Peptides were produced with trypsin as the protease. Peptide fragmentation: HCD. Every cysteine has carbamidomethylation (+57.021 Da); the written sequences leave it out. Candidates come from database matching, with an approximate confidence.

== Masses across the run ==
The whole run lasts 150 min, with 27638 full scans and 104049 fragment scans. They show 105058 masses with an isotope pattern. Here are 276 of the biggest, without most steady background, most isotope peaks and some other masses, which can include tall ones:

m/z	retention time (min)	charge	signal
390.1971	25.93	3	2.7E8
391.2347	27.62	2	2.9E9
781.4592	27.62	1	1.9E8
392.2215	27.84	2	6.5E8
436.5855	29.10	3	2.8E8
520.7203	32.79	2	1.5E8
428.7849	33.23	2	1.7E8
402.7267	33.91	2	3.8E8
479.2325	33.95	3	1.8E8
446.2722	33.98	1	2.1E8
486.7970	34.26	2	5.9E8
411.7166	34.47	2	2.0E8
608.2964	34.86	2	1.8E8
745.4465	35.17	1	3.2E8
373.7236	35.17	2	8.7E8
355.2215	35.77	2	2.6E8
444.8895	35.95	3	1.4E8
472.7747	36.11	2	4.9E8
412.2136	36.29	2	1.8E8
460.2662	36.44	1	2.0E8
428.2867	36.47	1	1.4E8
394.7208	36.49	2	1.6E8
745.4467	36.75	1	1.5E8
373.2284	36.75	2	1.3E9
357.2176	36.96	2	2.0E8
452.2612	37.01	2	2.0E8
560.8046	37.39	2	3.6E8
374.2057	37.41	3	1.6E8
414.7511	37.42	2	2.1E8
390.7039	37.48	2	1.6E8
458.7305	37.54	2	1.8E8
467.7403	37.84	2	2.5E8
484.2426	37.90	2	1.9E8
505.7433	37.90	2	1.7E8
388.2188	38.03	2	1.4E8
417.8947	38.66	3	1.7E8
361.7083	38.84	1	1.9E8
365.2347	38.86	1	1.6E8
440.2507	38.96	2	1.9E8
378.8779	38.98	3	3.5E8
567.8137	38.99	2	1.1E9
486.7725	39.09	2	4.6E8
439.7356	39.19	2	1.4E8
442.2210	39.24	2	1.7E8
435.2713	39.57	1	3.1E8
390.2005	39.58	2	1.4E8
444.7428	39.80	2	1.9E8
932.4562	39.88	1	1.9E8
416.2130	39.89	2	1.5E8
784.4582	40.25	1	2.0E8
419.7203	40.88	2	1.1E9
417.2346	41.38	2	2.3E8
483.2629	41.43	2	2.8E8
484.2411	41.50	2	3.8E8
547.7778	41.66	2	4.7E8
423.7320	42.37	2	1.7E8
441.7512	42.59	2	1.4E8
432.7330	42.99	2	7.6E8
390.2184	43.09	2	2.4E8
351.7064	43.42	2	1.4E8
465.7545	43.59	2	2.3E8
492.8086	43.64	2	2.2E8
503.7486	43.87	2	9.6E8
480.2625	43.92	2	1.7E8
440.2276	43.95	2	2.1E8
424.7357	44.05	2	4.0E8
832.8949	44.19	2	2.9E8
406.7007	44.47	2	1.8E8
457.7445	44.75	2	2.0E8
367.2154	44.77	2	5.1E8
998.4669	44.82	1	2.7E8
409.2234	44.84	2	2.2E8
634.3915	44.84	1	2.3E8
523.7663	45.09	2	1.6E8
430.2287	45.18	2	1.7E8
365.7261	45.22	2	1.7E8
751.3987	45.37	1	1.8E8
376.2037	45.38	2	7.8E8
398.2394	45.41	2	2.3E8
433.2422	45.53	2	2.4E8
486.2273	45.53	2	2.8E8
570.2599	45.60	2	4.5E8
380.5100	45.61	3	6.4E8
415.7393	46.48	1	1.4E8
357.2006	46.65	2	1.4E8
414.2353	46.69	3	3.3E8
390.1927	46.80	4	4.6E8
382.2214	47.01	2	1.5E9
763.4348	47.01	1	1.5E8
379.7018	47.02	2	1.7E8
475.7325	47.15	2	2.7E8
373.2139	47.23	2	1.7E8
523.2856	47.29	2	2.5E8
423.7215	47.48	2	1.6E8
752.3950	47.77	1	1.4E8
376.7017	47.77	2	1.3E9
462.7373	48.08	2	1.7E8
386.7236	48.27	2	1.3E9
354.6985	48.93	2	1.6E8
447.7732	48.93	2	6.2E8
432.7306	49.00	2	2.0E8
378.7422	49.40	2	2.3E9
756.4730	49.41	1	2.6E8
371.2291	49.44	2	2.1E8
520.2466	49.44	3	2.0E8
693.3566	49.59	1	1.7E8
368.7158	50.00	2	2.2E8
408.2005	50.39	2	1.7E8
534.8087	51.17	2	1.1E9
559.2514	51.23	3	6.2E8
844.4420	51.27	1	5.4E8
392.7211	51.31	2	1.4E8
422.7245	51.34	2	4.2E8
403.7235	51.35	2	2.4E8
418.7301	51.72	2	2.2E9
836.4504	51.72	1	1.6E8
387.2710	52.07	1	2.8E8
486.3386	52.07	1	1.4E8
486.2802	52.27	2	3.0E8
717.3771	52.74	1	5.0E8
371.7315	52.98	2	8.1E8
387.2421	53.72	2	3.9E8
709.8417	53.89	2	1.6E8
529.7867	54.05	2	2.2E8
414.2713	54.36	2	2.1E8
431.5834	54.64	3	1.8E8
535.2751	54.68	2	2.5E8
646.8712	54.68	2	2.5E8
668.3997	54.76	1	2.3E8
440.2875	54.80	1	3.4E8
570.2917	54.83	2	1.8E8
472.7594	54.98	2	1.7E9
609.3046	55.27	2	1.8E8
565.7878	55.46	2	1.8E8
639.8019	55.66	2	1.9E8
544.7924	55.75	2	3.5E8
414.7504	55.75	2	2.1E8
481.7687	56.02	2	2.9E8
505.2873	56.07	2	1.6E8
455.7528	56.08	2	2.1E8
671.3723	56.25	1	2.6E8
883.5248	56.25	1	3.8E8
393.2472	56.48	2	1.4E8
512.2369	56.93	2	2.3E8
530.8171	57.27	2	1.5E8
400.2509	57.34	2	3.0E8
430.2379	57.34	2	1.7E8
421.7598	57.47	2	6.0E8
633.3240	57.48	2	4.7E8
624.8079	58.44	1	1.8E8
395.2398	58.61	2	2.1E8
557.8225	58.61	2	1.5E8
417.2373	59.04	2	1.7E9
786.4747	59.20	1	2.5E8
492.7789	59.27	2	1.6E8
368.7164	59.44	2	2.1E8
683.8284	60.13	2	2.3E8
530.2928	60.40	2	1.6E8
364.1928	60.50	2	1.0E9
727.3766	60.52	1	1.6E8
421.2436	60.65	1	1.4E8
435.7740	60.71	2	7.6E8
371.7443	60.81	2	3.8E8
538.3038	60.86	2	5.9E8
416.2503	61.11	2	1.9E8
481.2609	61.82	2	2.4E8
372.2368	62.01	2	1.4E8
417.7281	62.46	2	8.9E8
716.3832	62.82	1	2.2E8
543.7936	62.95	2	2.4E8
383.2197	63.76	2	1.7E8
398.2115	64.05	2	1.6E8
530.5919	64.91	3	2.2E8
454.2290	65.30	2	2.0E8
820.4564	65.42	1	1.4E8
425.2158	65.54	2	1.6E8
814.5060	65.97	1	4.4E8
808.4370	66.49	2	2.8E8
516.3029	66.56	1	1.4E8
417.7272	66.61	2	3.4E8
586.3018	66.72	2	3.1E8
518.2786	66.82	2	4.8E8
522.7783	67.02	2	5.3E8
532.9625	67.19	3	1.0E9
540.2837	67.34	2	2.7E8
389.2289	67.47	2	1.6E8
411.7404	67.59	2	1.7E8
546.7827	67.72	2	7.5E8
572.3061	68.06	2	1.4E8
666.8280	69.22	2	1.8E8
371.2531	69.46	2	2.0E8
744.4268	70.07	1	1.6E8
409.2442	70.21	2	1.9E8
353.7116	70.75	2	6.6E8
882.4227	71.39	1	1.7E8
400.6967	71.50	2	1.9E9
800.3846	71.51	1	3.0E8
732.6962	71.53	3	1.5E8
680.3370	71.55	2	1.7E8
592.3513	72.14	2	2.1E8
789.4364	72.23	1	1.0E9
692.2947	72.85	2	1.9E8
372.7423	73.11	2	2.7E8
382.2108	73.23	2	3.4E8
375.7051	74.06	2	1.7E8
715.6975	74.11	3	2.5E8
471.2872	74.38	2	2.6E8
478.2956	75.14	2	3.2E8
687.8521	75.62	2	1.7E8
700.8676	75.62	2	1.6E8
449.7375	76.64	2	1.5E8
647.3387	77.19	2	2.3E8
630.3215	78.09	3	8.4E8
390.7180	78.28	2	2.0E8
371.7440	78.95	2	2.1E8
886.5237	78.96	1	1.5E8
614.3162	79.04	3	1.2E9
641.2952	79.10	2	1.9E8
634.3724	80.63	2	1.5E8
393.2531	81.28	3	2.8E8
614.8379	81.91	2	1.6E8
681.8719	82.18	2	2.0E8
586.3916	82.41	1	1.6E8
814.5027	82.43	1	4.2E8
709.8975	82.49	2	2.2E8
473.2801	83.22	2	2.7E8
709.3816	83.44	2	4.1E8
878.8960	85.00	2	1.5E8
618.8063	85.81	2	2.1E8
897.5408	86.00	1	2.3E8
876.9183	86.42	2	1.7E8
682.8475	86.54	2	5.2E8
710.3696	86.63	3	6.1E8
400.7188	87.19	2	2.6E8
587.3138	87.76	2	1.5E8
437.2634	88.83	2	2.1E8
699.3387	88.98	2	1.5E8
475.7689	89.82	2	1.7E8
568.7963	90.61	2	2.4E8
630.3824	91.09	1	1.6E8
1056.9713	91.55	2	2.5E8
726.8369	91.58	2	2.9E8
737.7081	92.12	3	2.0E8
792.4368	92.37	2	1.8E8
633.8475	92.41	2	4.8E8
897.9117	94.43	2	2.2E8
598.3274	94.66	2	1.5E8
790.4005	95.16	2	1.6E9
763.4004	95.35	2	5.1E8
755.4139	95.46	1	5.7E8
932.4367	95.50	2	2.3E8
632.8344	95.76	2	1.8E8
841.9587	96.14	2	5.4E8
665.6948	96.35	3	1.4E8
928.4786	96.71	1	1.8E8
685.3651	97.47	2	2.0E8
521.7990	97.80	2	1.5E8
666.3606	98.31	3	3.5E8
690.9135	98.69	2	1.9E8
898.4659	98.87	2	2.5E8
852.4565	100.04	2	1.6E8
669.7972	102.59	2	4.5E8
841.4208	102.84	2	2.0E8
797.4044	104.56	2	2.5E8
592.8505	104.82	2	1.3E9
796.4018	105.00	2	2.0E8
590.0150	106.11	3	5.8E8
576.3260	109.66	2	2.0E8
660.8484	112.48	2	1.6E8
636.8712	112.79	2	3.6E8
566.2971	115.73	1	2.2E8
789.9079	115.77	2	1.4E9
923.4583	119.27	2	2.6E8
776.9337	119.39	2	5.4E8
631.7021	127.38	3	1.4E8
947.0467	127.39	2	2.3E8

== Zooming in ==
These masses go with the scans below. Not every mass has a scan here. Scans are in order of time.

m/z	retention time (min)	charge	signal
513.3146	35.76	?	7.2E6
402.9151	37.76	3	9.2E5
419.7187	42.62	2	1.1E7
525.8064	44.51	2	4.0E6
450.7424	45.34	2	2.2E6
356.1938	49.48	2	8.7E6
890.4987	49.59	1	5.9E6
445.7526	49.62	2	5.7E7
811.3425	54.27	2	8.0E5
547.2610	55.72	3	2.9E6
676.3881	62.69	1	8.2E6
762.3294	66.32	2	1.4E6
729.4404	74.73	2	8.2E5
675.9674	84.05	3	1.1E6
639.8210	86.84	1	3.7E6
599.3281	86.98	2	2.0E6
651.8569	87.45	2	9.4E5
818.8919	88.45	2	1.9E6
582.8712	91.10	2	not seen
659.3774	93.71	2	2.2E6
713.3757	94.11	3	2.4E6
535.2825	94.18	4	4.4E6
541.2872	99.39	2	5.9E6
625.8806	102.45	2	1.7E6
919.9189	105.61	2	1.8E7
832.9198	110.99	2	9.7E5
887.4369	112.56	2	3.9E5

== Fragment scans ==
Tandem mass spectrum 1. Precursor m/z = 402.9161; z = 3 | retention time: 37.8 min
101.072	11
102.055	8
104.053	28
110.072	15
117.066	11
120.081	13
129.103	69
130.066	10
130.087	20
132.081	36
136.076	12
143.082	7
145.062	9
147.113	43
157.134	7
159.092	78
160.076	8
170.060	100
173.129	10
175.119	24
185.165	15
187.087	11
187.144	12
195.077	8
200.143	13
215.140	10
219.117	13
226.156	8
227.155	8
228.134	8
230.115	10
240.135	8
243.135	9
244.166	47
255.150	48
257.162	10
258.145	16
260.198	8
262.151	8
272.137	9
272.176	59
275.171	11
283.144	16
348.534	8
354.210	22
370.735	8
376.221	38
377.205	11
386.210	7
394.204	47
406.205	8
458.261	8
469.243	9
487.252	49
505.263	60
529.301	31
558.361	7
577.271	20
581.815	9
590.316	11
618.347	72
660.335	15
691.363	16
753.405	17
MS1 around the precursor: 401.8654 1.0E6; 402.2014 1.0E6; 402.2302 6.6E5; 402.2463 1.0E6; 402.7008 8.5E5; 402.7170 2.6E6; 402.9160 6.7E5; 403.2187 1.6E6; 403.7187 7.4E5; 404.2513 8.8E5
Possible peptides:
* LVLKPLHGSSR (0.75)
Fragment assignments: {"175.119": "y_1", "262.151": "y_2", "406.205": "y_4", "272.137": "y_5 2+", "753.405": "y_7", "377.205": "y_7 2+", "185.165": "a_2", "110.072": "imm H"}

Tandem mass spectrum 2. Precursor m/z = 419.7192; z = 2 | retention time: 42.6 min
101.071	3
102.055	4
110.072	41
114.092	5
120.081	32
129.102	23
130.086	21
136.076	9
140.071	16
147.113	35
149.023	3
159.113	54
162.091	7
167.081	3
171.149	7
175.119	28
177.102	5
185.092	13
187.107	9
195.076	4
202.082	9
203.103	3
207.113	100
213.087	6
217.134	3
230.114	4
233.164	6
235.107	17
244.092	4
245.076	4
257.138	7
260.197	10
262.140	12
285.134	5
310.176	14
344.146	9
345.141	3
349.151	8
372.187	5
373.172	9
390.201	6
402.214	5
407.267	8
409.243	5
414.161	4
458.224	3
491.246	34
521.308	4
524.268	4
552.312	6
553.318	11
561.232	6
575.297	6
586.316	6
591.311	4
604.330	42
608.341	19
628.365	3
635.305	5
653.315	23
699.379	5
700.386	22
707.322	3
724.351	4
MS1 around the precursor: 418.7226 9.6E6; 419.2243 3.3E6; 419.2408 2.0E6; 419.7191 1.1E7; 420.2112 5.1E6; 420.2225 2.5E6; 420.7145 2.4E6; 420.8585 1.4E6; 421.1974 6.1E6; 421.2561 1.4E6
Possible peptides: none found

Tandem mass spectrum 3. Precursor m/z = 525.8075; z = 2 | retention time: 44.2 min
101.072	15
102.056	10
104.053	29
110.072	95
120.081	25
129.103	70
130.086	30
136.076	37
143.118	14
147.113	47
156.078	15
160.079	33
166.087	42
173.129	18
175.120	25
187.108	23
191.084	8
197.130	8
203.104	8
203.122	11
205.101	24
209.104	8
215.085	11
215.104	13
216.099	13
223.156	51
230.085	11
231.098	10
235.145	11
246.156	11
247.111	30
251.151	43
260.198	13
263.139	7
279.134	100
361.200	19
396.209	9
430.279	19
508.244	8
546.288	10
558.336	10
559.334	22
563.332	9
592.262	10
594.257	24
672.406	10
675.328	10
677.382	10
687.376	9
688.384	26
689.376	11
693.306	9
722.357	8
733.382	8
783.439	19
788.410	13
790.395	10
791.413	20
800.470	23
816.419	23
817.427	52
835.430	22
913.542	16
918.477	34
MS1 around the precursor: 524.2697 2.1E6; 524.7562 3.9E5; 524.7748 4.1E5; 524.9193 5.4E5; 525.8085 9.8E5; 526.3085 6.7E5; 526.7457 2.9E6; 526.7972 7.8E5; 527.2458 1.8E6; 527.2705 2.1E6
Possible peptides:
* HLQLANNLK (0.99)
Fragment assignments: {"147.113": "y_1", "260.198": "y_2", "672.406": "y_6", "800.470": "y_7", "913.542": "y_8", "251.151": "b_2", "563.332": "b_5", "677.382": "b_6", "791.413": "b_7", "396.209": "b_7 2+", "129.103": "y_1-H2O", "130.086": "y_1-NH3", "783.439": "y_7-NH3", "361.200": "b_3-H2O", "223.156": "a_2", "101.072": "imm Q", "110.072": "imm H"}

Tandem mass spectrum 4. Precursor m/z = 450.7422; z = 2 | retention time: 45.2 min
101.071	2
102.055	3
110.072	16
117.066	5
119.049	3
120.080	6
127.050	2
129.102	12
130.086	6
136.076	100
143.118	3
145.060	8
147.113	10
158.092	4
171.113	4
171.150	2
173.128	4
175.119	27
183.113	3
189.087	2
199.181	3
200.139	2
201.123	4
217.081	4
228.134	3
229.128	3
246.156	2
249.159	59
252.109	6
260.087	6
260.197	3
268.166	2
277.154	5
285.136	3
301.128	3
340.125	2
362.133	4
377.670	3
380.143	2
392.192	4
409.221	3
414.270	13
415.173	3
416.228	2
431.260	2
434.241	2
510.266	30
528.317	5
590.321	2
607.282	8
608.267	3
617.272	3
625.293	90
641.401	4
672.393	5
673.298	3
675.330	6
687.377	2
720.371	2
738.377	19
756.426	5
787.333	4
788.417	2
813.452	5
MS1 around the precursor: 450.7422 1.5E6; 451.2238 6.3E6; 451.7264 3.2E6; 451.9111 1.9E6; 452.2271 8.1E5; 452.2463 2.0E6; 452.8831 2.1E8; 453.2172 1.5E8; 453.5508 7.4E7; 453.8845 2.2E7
Possible peptides:
* SGDLNPGLK (0.90)
Fragment assignments: {"147.113": "y_1", "260.197": "y_2", "414.270": "y_4", "528.317": "y_5", "641.401": "y_6", "756.426": "y_7", "813.452": "y_8", "145.060": "b_2", "260.087": "b_3", "129.102": "y_1-H2O", "130.086": "y_1-NH3", "127.050": "b_2-H2O", "117.066": "a_2"}
Apparently also in the isolation window: YIDTYAR, 2+, precursor 451.22. Ions: y_1 175.119, y_2 246.156, b_2 277.154, y_3 409.221, y_4 510.266, y_5 625.293, y_6 738.377

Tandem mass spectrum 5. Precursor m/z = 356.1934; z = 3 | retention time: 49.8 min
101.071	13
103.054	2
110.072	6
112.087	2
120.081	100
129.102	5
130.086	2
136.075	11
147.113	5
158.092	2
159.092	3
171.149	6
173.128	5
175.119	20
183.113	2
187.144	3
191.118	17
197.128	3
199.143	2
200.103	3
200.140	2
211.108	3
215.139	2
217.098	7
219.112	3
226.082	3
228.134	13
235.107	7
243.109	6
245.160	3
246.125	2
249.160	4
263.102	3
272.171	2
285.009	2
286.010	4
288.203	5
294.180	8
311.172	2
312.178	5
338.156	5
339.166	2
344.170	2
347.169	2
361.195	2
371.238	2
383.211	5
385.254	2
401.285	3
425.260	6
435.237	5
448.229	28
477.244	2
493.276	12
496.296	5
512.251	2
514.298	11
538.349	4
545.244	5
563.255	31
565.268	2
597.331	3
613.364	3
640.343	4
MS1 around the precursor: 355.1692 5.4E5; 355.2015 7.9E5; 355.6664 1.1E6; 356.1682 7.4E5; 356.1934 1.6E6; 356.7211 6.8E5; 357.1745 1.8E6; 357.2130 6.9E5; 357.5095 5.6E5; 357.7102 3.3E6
Possible peptides:
* AQNLKEAHR (0.55)
Fragment assignments: {"175.119": "y_1", "312.178": "y_2", "383.211": "y_3", "512.251": "y_4", "640.343": "y_5", "200.103": "b_2", "158.092": "y_1-NH3", "101.071": "imm Q", "110.072": "imm H", "112.087": "imm R-NH3"}

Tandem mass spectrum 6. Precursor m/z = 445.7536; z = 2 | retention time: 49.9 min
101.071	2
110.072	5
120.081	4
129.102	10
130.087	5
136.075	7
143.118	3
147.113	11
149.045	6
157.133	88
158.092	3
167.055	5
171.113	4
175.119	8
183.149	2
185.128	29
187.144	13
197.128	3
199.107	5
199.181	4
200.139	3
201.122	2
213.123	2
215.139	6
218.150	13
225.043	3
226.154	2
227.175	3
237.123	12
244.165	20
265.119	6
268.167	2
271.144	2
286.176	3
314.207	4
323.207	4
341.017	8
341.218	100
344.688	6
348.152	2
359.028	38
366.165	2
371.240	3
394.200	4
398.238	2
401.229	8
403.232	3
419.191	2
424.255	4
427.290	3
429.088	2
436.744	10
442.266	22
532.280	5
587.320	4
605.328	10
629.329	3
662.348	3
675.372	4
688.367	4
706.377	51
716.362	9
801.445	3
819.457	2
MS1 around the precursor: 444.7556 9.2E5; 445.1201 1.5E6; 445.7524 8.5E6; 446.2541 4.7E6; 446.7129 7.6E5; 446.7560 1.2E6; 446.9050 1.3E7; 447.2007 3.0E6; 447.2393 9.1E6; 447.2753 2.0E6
Possible peptides:
* ALTYTPPK (0.99)
Fragment assignments: {"147.113": "y_1", "244.165": "y_2", "341.218": "y_3", "442.266": "y_4", "605.328": "y_5", "706.377": "y_6", "819.457": "y_7", "185.128": "b_2", "286.176": "b_3", "129.102": "y_1-H2O", "130.087": "y_1-NH3", "226.154": "y_2-H2O", "323.207": "y_3-H2O", "424.255": "y_4-H2O", "213.123": "y_4-NH3 2+", "587.320": "y_5-H2O", "688.367": "y_6-H2O", "344.688": "y_6-H2O 2+", "801.445": "y_7-H2O", "401.229": "y_7-H2O 2+", "268.167": "b_3-H2O", "532.280": "b_5-H2O", "629.329": "b_6-H2O", "157.133": "a_2", "436.744": "p-H2O 2+", "171.113": "int(TP-CO)", "187.144": "int(LT-CO)", "197.128": "int(LT-H2O)", "199.107": "int(TP)", "215.139": "int(LT)", "237.123": "int(TY-CO)", "265.119": "int(TY)", "348.152": "int(TYT-H2O)", "366.165": "int(TYT)", "136.075": "imm Y"}

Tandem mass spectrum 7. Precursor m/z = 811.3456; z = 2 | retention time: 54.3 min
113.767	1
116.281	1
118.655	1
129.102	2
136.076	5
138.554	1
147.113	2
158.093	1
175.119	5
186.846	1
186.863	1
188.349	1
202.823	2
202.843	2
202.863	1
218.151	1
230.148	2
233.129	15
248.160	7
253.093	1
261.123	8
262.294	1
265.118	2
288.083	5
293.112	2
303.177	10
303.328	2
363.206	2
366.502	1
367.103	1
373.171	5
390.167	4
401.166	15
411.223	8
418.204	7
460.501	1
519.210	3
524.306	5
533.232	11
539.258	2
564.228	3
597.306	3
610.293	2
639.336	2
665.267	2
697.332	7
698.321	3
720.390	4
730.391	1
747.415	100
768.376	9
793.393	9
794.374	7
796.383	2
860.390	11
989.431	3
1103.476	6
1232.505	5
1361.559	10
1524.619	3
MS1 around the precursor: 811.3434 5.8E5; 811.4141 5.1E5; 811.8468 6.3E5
Possible peptides:
* PYEENEYSASNYR (0.99)
Fragment assignments: {"175.119": "y_1", "539.258": "y_4", "610.293": "y_5", "697.332": "y_6", "860.390": "y_7", "989.431": "y_8", "1103.476": "y_9", "1232.505": "y_10", "1361.559": "y_11", "1524.619": "y_12", "261.123": "b_2", "390.167": "b_3", "519.210": "b_4", "158.093": "y_1-NH3", "233.129": "a_2", "136.076": "imm Y"}

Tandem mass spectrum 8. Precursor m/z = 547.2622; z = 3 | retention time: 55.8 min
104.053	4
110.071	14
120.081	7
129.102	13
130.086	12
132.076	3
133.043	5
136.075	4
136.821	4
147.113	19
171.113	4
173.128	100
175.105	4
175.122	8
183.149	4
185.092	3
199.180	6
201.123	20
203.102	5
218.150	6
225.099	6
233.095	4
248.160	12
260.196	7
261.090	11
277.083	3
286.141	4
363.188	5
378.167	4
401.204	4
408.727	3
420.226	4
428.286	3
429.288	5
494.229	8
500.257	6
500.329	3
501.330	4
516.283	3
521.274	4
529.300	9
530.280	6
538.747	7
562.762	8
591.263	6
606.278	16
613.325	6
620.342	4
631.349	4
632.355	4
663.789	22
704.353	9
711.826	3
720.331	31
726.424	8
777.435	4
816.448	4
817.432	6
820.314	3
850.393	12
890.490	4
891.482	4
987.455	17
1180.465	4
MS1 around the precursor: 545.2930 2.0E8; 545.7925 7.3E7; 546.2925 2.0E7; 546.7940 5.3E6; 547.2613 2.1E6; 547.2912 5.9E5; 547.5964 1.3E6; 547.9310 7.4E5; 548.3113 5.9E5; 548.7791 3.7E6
Possible peptides:
* SLIDSHHDDVTCIK (0.99)
Fragment assignments: {"147.113": "y_1", "260.196": "y_2", "420.226": "y_3", "521.274": "y_4", "620.342": "y_5", "850.393": "y_7", "987.455": "y_8", "494.229": "y_8 2+", "562.762": "y_9 2+", "606.278": "y_10 2+", "663.789": "y_11 2+", "720.331": "y_12 2+", "201.123": "b_2", "129.102": "y_1-H2O", "130.086": "y_1-NH3", "173.128": "a_2", "225.099": "int(SH)", "110.071": "imm H", "133.043": "imm C(cam)"}

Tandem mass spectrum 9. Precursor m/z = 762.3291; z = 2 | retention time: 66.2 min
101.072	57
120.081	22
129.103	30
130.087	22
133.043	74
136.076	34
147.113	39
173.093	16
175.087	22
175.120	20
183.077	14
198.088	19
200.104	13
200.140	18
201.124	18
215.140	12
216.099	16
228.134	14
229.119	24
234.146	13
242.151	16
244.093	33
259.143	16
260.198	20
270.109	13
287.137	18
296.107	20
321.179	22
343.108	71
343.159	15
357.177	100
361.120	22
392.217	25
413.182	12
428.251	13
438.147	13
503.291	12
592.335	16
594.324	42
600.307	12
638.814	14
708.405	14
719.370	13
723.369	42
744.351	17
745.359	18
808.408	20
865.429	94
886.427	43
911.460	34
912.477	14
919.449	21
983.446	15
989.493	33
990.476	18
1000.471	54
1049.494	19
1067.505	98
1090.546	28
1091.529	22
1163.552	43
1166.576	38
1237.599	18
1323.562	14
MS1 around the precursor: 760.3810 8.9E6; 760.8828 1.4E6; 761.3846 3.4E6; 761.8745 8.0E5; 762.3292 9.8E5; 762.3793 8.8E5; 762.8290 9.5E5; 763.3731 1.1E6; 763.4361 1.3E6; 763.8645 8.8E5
Possible peptides:
* EACYNYEGNYIK (0.99)
Fragment assignments: {"147.113": "y_1", "260.198": "y_2", "594.324": "y_5", "723.369": "y_6", "886.427": "y_7", "1000.471": "y_8", "1163.552": "y_9", "1323.562": "y_10", "361.120": "b_3", "129.103": "y_1-H2O", "130.087": "y_1-NH3", "983.446": "y_8-NH3", "183.077": "b_2-H2O", "343.108": "b_3-H2O", "173.093": "a_2", "438.147": "int(CYN)", "133.043": "imm C(cam)", "136.076": "imm Y"}

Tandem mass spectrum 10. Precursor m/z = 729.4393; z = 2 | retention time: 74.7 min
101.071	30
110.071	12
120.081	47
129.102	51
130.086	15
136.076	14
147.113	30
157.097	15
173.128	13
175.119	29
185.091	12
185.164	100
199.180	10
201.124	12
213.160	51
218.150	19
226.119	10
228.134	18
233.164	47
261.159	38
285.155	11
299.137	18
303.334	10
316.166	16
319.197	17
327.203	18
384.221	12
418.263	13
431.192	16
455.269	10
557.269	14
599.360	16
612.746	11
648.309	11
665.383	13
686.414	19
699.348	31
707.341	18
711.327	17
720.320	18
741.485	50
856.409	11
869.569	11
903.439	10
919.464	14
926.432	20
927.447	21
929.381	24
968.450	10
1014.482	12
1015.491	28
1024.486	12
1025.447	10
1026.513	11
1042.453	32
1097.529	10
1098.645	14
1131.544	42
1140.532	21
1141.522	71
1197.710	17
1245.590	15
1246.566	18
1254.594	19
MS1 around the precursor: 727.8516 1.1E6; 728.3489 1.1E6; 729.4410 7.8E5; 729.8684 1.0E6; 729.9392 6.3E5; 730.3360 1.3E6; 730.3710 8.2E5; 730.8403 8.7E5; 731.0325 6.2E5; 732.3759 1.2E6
Possible peptides:
* IFVDNKPIIVTAK (0.99)
Fragment assignments: {"147.113": "y_1", "218.150": "y_2", "319.197": "y_3", "418.263": "y_4", "741.485": "y_7", "869.569": "y_8", "1098.645": "y_10", "1197.710": "y_11", "599.360": "y_11 2+", "261.159": "b_2", "129.102": "y_1-H2O", "130.086": "y_1-NH3", "201.124": "y_2-NH3", "455.269": "b_8-H2O 2+", "233.164": "a_2", "120.081": "imm F"}

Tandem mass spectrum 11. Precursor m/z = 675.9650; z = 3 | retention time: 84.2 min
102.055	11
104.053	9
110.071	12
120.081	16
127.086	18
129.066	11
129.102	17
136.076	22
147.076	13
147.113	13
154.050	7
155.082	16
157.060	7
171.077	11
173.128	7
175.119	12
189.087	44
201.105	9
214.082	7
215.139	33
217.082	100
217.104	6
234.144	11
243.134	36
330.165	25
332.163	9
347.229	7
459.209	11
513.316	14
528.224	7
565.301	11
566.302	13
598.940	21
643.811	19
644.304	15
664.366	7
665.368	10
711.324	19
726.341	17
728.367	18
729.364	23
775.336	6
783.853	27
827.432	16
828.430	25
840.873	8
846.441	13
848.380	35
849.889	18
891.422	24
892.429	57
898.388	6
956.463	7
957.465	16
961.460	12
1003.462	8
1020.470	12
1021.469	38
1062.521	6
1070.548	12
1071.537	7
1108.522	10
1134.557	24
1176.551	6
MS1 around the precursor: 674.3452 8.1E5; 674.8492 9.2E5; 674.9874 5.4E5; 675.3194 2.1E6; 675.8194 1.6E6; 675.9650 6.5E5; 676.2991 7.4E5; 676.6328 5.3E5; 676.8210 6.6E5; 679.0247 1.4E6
Possible peptides:
* SSGPMDFQNTIHNMQYR (0.99)
Fragment assignments: {"175.119": "y_1", "711.324": "y_5", "848.380": "y_6", "961.460": "y_7", "1062.521": "y_8", "1176.551": "y_9", "726.341": "y_11 2+", "783.853": "y_12 2+", "598.940": "y_14 3+", "643.811": "y_10-H2O 2+", "644.304": "y_10-NH3 2+", "775.336": "y_12-NH3 2+", "840.873": "y_13-NH3 2+", "157.060": "b_2-H2O", "214.082": "b_3-H2O", "147.076": "a_2", "104.053": "imm M", "110.071": "imm H", "120.081": "imm F", "136.076": "imm Y"}

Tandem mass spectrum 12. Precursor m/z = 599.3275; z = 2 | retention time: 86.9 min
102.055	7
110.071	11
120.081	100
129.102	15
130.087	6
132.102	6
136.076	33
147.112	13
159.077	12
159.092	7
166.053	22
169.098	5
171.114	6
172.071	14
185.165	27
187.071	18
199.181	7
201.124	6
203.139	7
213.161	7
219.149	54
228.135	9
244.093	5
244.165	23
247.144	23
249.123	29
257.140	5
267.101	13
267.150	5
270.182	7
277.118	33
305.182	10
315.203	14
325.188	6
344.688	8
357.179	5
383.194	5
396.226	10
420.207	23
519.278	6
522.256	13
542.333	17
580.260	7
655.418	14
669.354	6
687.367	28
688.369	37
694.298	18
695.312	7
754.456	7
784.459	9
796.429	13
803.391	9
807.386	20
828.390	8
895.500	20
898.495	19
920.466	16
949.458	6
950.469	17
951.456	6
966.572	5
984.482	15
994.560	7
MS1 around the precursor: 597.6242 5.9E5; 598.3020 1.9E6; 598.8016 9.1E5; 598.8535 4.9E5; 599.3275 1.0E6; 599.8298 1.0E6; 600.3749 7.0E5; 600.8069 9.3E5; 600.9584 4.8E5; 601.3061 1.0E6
Possible peptides:
* DALNELGAVAPK (0.99)
Fragment assignments: {"147.112": "y_1", "244.165": "y_2", "315.203": "y_3", "542.333": "y_6", "655.418": "y_7", "784.459": "y_8", "898.495": "y_9", "187.071": "b_2", "129.102": "y_1-H2O", "130.087": "y_1-NH3", "994.560": "y_10-NH3", "159.077": "a_2", "102.055": "imm E"}

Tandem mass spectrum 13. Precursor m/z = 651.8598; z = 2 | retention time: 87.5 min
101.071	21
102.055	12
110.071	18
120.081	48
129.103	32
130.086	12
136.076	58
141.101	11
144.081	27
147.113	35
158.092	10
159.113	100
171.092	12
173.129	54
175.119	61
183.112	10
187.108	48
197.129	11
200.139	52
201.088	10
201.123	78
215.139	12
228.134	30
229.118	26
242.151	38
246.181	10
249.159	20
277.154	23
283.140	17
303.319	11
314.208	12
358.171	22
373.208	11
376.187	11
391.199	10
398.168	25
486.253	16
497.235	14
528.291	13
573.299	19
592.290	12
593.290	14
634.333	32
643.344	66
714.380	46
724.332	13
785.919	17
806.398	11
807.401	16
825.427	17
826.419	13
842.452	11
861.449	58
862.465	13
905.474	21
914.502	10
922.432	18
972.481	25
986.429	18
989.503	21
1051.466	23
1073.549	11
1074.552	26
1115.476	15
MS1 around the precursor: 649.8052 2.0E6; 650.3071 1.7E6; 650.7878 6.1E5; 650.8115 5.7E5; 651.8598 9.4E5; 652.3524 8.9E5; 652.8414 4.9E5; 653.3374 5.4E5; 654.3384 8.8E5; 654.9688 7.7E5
Possible peptides:
* SLIQFAPNADVK (0.99)
Fragment assignments: {"147.113": "y_1", "246.181": "y_2", "643.344": "y_6", "714.380": "y_7", "861.449": "y_8", "989.503": "y_9", "201.123": "b_2", "314.208": "b_3", "129.103": "y_1-H2O", "130.086": "y_1-NH3", "972.481": "y_9-NH3", "486.253": "y_9-H2O 2+", "183.112": "b_2-H2O", "173.129": "a_2", "283.140": "int(APN)", "398.168": "int(PNAD)", "497.235": "int(PNADV)", "101.071": "imm Q", "120.081": "imm F"}

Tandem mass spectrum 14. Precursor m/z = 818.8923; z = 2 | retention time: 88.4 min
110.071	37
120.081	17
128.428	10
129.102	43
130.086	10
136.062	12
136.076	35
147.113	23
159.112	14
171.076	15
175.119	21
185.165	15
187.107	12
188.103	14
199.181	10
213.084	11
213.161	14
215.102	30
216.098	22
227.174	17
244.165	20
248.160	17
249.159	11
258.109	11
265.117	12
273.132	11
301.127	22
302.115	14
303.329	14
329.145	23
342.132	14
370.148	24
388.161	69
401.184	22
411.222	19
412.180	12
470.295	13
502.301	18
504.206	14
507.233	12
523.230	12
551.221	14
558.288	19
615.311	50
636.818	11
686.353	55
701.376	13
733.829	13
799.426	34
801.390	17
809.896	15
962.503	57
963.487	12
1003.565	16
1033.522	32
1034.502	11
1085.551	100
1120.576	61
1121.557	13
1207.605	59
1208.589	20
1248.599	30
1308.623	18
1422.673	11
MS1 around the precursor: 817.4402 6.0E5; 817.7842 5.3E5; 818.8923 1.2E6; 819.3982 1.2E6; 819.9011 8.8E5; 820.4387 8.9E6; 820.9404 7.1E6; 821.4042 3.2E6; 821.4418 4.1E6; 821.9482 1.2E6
Possible peptides:
* VDNTSSAYIAGFYTK (0.99)
Fragment assignments: {"147.113": "y_1", "248.160": "y_2", "411.222": "y_3", "558.288": "y_4", "615.311": "y_5", "686.353": "y_6", "799.426": "y_7", "962.503": "y_8", "1033.522": "y_9", "1120.576": "y_10", "1207.605": "y_11", "1308.623": "y_12", "1422.673": "y_13", "215.102": "b_2", "329.145": "b_3", "129.102": "y_1-H2O", "130.086": "y_1-NH3", "412.180": "b_4-H2O", "187.107": "a_2", "809.896": "p-H2O 2+", "188.103": "int(NT-CO)", "216.098": "int(NT)", "265.117": "int(YT)", "120.081": "imm F", "136.076": "imm Y"}

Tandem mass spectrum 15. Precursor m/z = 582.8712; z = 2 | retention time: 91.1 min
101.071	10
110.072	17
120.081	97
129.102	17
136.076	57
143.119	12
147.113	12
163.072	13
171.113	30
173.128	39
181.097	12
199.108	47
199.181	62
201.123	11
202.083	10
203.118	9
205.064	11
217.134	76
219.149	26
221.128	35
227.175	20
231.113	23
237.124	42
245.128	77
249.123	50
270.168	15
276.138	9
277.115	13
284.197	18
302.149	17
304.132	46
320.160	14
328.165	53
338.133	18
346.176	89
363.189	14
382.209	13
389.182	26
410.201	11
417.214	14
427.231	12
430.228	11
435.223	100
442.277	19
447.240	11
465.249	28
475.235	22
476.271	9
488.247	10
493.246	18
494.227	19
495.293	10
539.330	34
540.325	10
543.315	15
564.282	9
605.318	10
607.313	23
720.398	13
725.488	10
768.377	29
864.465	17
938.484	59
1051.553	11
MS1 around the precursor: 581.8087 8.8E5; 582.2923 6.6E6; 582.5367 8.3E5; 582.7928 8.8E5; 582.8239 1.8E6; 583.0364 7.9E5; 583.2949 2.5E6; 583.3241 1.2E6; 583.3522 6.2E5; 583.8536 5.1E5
Possible peptides: no peptide assigned

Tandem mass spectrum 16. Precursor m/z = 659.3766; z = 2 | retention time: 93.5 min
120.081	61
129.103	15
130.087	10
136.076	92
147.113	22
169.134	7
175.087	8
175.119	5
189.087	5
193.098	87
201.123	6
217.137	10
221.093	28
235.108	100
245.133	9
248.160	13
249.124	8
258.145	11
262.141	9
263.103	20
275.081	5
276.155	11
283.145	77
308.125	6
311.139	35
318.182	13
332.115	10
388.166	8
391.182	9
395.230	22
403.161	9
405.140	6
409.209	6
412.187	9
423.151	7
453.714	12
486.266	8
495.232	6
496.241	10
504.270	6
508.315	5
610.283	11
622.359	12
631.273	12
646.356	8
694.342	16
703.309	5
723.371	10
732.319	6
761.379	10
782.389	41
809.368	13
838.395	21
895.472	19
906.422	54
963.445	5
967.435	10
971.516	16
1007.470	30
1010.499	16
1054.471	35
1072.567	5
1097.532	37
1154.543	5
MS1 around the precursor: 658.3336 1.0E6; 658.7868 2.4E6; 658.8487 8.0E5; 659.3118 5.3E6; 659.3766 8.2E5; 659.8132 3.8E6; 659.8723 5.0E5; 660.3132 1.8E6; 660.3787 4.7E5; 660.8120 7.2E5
Possible peptides:
* TGVSIVM(ox)GIPTVK (0.25)
Fragment assignments: {"147.113": "y_1", "258.145": "b_3", "761.379": "b_8", "971.516": "b_10", "1072.567": "b_11", "129.103": "y_1-H2O", "130.087": "y_1-NH3"}
Apparently also in the isolation window: GYSDICNIFTK, 2+, precursor 659.31. Ions: b_2 221.093, y_2 248.160, b_3 308.125, y_3 395.230, b_4 423.151, y_4 508.315, y_6 782.389, y_7 895.472, y_8 1010.499, y_9 1097.532

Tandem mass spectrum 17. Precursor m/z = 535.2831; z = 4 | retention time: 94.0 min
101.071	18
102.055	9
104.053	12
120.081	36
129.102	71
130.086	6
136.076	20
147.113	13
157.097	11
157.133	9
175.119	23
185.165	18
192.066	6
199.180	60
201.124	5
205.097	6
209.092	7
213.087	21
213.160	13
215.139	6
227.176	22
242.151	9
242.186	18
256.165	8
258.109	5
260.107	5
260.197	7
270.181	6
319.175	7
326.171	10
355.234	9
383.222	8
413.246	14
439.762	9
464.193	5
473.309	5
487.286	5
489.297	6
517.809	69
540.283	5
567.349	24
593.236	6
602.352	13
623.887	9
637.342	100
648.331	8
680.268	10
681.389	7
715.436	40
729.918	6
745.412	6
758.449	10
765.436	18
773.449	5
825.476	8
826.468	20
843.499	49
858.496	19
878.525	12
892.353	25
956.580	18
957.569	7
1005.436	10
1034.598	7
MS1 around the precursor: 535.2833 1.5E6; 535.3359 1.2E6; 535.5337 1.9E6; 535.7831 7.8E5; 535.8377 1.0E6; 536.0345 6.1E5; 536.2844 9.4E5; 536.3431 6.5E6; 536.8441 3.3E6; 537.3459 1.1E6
Possible peptides:
* FGMQESPDLVGVLKPHIDR (0.99)
Fragment assignments: {"175.119": "y_1", "540.283": "y_4", "637.342": "y_5", "319.175": "y_5 2+", "765.436": "y_6", "383.222": "y_6 2+", "878.525": "y_7", "439.762": "y_7 2+", "489.297": "y_8 2+", "1034.598": "y_9", "517.809": "y_9 2+", "567.349": "y_10 2+", "623.887": "y_11 2+", "681.389": "y_12 2+", "729.918": "y_13 2+", "773.449": "y_14 2+", "205.097": "b_2", "464.193": "b_4", "593.236": "b_5", "680.268": "b_6", "892.353": "b_8", "1005.436": "b_9", "129.102": "int(VG-CO)", "157.097": "int(VG)", "185.165": "int(LV-CO)", "213.087": "int(PD)", "213.160": "int(LV)", "242.186": "int(LK)", "256.165": "int(VGV)", "258.109": "int(QE)", "260.107": "int(MQ)", "270.181": "int(LVG)", "326.171": "int(PDL)", "101.071": "imm Q", "102.055": "imm E", "104.053": "imm M", "120.081": "imm F"}

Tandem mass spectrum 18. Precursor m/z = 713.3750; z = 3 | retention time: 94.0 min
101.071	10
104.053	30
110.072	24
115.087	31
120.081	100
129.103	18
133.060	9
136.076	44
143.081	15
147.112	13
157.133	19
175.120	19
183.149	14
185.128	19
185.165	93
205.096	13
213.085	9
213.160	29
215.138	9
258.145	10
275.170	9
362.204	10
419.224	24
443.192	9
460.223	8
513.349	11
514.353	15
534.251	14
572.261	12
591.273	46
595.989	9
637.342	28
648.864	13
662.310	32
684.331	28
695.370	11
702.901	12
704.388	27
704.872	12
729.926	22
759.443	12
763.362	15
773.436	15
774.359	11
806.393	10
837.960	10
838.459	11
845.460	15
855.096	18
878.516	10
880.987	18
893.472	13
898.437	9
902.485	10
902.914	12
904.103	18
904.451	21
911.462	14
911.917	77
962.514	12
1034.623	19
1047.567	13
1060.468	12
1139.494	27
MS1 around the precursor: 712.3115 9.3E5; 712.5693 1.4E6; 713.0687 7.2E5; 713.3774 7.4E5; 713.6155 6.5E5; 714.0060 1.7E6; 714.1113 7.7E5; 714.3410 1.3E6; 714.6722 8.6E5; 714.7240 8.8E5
Same neutral mass as scan 17, at another charge and at about the same time. Shared peaks include scan 17's b_2, y_1, y_5, y_7, y_13 2+ and y_14 2+.
Possible peptides:
* FGMQESPDLVGVLKPHIDR (0.90)
Fragment assignments: {"175.120": "y_1", "637.342": "y_5", "878.516": "y_7", "1034.623": "y_9", "729.926": "y_13 2+", "773.436": "y_14 2+", "837.960": "y_15 2+", "205.096": "b_2", "893.472": "y_16-NH3 2+", "101.071": "imm Q", "104.053": "imm M", "110.072": "imm H", "120.081": "imm F", "838.459": "y_15 2+ isotope"}

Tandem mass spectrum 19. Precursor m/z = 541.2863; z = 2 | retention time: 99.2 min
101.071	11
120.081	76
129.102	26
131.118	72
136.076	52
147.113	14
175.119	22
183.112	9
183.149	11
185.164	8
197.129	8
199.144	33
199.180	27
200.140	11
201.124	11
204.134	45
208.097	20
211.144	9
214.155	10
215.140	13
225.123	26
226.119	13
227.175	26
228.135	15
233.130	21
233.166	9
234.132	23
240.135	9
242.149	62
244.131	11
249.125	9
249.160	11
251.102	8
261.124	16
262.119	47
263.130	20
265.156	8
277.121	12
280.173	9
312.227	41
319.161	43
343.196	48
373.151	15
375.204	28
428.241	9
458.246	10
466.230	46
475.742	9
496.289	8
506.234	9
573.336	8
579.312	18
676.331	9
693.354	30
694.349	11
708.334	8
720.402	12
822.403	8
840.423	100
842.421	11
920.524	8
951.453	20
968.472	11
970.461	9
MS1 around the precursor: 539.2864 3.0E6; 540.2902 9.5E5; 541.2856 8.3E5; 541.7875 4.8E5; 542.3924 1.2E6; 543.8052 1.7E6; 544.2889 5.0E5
Possible peptides:
* LQFNLFDGK (0.99)
Fragment assignments: {"147.113": "y_1", "204.134": "y_2", "319.161": "y_3", "466.230": "y_4", "579.312": "y_5", "693.354": "y_6", "840.423": "y_7", "968.472": "y_8", "242.149": "b_2", "129.102": "y_1-H2O", "676.331": "y_6-NH3", "822.403": "y_7-H2O", "951.453": "y_8-NH3", "475.742": "y_8-H2O 2+", "225.123": "b_2-NH3", "214.155": "a_2", "375.204": "int(FNL)", "101.071": "imm Q", "120.081": "imm F"}

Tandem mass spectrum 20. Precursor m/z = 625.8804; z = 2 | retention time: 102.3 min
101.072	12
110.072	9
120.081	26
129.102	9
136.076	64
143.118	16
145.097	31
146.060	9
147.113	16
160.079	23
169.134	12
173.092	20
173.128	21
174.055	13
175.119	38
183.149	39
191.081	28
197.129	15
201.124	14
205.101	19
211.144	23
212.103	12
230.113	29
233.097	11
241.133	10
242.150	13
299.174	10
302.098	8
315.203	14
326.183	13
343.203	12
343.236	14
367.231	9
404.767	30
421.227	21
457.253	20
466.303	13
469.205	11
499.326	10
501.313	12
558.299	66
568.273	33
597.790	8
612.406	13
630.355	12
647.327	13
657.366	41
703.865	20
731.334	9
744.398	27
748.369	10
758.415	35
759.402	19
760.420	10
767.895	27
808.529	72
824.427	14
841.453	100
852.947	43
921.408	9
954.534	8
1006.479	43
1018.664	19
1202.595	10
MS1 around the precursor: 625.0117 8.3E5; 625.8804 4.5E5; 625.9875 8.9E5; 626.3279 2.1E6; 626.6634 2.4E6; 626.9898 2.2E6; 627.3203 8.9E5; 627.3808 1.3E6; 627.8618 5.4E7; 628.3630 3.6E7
Possible peptides:
* MTPLPVIGVPVK (0.85)
Fragment assignments: {"147.113": "y_1", "343.236": "y_3", "499.326": "y_5", "612.406": "y_6", "808.529": "y_8", "404.767": "y_8 2+", "1018.664": "y_10", "233.097": "b_2", "129.102": "y_1-H2O", "205.101": "a_2"}

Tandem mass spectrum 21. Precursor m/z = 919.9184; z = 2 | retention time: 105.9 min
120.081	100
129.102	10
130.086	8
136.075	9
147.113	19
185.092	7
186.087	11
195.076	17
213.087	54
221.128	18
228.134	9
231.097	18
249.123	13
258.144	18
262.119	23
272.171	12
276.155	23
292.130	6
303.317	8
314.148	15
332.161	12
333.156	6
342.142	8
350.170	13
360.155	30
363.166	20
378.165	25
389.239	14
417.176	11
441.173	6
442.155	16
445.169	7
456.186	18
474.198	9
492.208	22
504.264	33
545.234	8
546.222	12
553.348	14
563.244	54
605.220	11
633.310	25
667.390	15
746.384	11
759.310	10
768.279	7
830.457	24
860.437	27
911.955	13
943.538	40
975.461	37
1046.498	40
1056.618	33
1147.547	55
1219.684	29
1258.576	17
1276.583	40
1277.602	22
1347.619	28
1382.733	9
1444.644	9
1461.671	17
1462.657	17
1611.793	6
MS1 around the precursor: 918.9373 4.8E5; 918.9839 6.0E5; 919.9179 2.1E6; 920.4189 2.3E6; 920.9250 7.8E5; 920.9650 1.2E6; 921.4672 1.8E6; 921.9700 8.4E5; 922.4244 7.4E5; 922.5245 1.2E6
Possible peptides:
* (ac)-STFNAETADNLEDIEK (0.99)
Fragment assignments: {"147.113": "y_1", "276.155": "y_2", "389.239": "y_3", "504.264": "y_4", "633.310": "y_5", "746.384": "y_6", "860.437": "y_7", "975.461": "y_8", "1046.498": "y_9", "1147.547": "y_10", "1276.583": "y_11", "1347.619": "y_12", "1461.671": "y_13", "231.097": "b_2", "378.165": "b_3", "492.208": "b_4", "563.244": "b_5", "129.102": "y_1-H2O", "130.086": "y_1-NH3", "258.144": "y_2-H2O", "1258.576": "y_11-H2O", "1444.644": "y_13-NH3", "213.087": "b_2-H2O", "360.155": "b_3-H2O", "474.198": "b_4-H2O", "545.234": "b_5-H2O", "546.222": "b_5-NH3", "350.170": "a_3", "186.087": "int(NA)", "221.128": "int(TF-CO)", "228.134": "int(NL)", "249.123": "int(TF)", "262.119": "int(FN)", "333.156": "int(FNA)", "363.166": "int(TFN)", "120.081": "imm F"}

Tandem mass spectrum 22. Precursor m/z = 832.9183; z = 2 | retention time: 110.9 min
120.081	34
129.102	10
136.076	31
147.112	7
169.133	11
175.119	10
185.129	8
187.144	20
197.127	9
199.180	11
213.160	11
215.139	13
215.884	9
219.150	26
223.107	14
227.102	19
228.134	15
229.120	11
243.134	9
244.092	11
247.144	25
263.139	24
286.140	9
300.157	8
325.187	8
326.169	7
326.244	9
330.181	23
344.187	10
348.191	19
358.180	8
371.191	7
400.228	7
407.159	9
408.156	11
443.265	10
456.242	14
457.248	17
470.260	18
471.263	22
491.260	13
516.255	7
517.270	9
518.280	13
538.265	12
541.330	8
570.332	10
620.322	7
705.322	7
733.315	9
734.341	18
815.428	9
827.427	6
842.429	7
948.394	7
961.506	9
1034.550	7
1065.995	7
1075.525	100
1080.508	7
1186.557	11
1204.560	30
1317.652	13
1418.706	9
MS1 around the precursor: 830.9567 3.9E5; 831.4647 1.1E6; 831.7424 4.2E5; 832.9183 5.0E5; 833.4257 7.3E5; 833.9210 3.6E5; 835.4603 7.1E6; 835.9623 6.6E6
Possible peptides:
* VFTIEPMINEGTWK (0.99)
Fragment assignments: {"147.112": "y_1", "491.260": "y_4", "734.341": "y_6", "1075.525": "y_9", "538.265": "y_9 2+", "1204.560": "y_10", "1317.652": "y_11", "1418.706": "y_12", "247.144": "b_2", "348.191": "b_3", "129.102": "y_1-H2O", "1186.557": "y_10-H2O", "330.181": "b_3-H2O", "443.265": "b_4-H2O", "219.150": "a_2", "120.081": "imm F"}

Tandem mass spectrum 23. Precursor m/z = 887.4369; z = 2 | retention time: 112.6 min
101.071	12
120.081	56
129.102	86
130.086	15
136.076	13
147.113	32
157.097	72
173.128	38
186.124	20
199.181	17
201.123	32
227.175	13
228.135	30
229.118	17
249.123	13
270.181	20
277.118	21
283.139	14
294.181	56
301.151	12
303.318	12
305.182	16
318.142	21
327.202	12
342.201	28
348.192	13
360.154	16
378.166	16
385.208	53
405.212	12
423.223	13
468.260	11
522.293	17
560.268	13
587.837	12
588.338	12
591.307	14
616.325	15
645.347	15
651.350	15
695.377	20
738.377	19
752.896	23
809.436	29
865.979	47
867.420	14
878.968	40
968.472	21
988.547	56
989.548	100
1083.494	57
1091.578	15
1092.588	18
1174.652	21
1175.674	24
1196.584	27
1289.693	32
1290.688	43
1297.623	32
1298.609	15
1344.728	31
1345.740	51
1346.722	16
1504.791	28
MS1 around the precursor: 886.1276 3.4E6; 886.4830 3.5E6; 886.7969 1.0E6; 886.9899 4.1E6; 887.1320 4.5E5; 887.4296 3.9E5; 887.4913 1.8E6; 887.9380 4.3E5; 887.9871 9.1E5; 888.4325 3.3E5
Possible peptides:
* SIFETIDTEFSQASAK (0.99)
Fragment assignments: {"147.113": "y_1", "305.182": "y_3", "591.307": "y_6", "738.377": "y_7", "867.420": "y_8", "968.472": "y_9", "1083.494": "y_10", "1196.584": "y_11", "1297.623": "y_12", "201.123": "b_2", "348.192": "b_3", "129.102": "y_1-H2O", "130.086": "y_1-NH3", "560.268": "b_5-H2O", "173.128": "a_2", "360.154": "int(FET-H2O)", "378.166": "int(FET)", "101.071": "imm Q", "120.081": "imm F"}

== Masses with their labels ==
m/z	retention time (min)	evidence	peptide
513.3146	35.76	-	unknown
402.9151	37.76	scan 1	LVLKPLHGSSR (uncertain)
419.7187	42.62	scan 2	unknown
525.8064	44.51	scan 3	HLQLANNLK
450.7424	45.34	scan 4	SGDLNPGLK
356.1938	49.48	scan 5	AQNLKEAHR (uncertain)
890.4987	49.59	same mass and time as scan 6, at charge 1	ALTYTPPK
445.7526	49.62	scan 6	ALTYTPPK
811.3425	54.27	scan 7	PYEENEYSASNYR
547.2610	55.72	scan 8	SLIDSHHDDVTCIK
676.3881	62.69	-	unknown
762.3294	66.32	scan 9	EACYNYEGNYIK
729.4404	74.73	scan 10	IFVDNKPIIVTAK
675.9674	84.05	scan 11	SSGPMDFQNTIHNMQYR
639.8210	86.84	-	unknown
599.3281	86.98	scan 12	DALNELGAVAPK
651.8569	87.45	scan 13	SLIQFAPNADVK
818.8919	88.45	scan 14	VDNTSSAYIAGFYTK
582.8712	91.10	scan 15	unknown
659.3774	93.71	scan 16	TGVSIVM(ox)GIPTVK (only a guess)
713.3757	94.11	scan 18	FGMQESPDLVGVLKPHIDR
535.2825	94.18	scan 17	FGMQESPDLVGVLKPHIDR
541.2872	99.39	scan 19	LQFNLFDGK
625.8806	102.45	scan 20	MTPLPVIGVPVK
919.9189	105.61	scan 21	(ac)-STFNAETADNLEDIEK
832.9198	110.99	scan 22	VFTIEPMINEGTWK
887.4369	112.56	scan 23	SIFETIDTEFSQASAK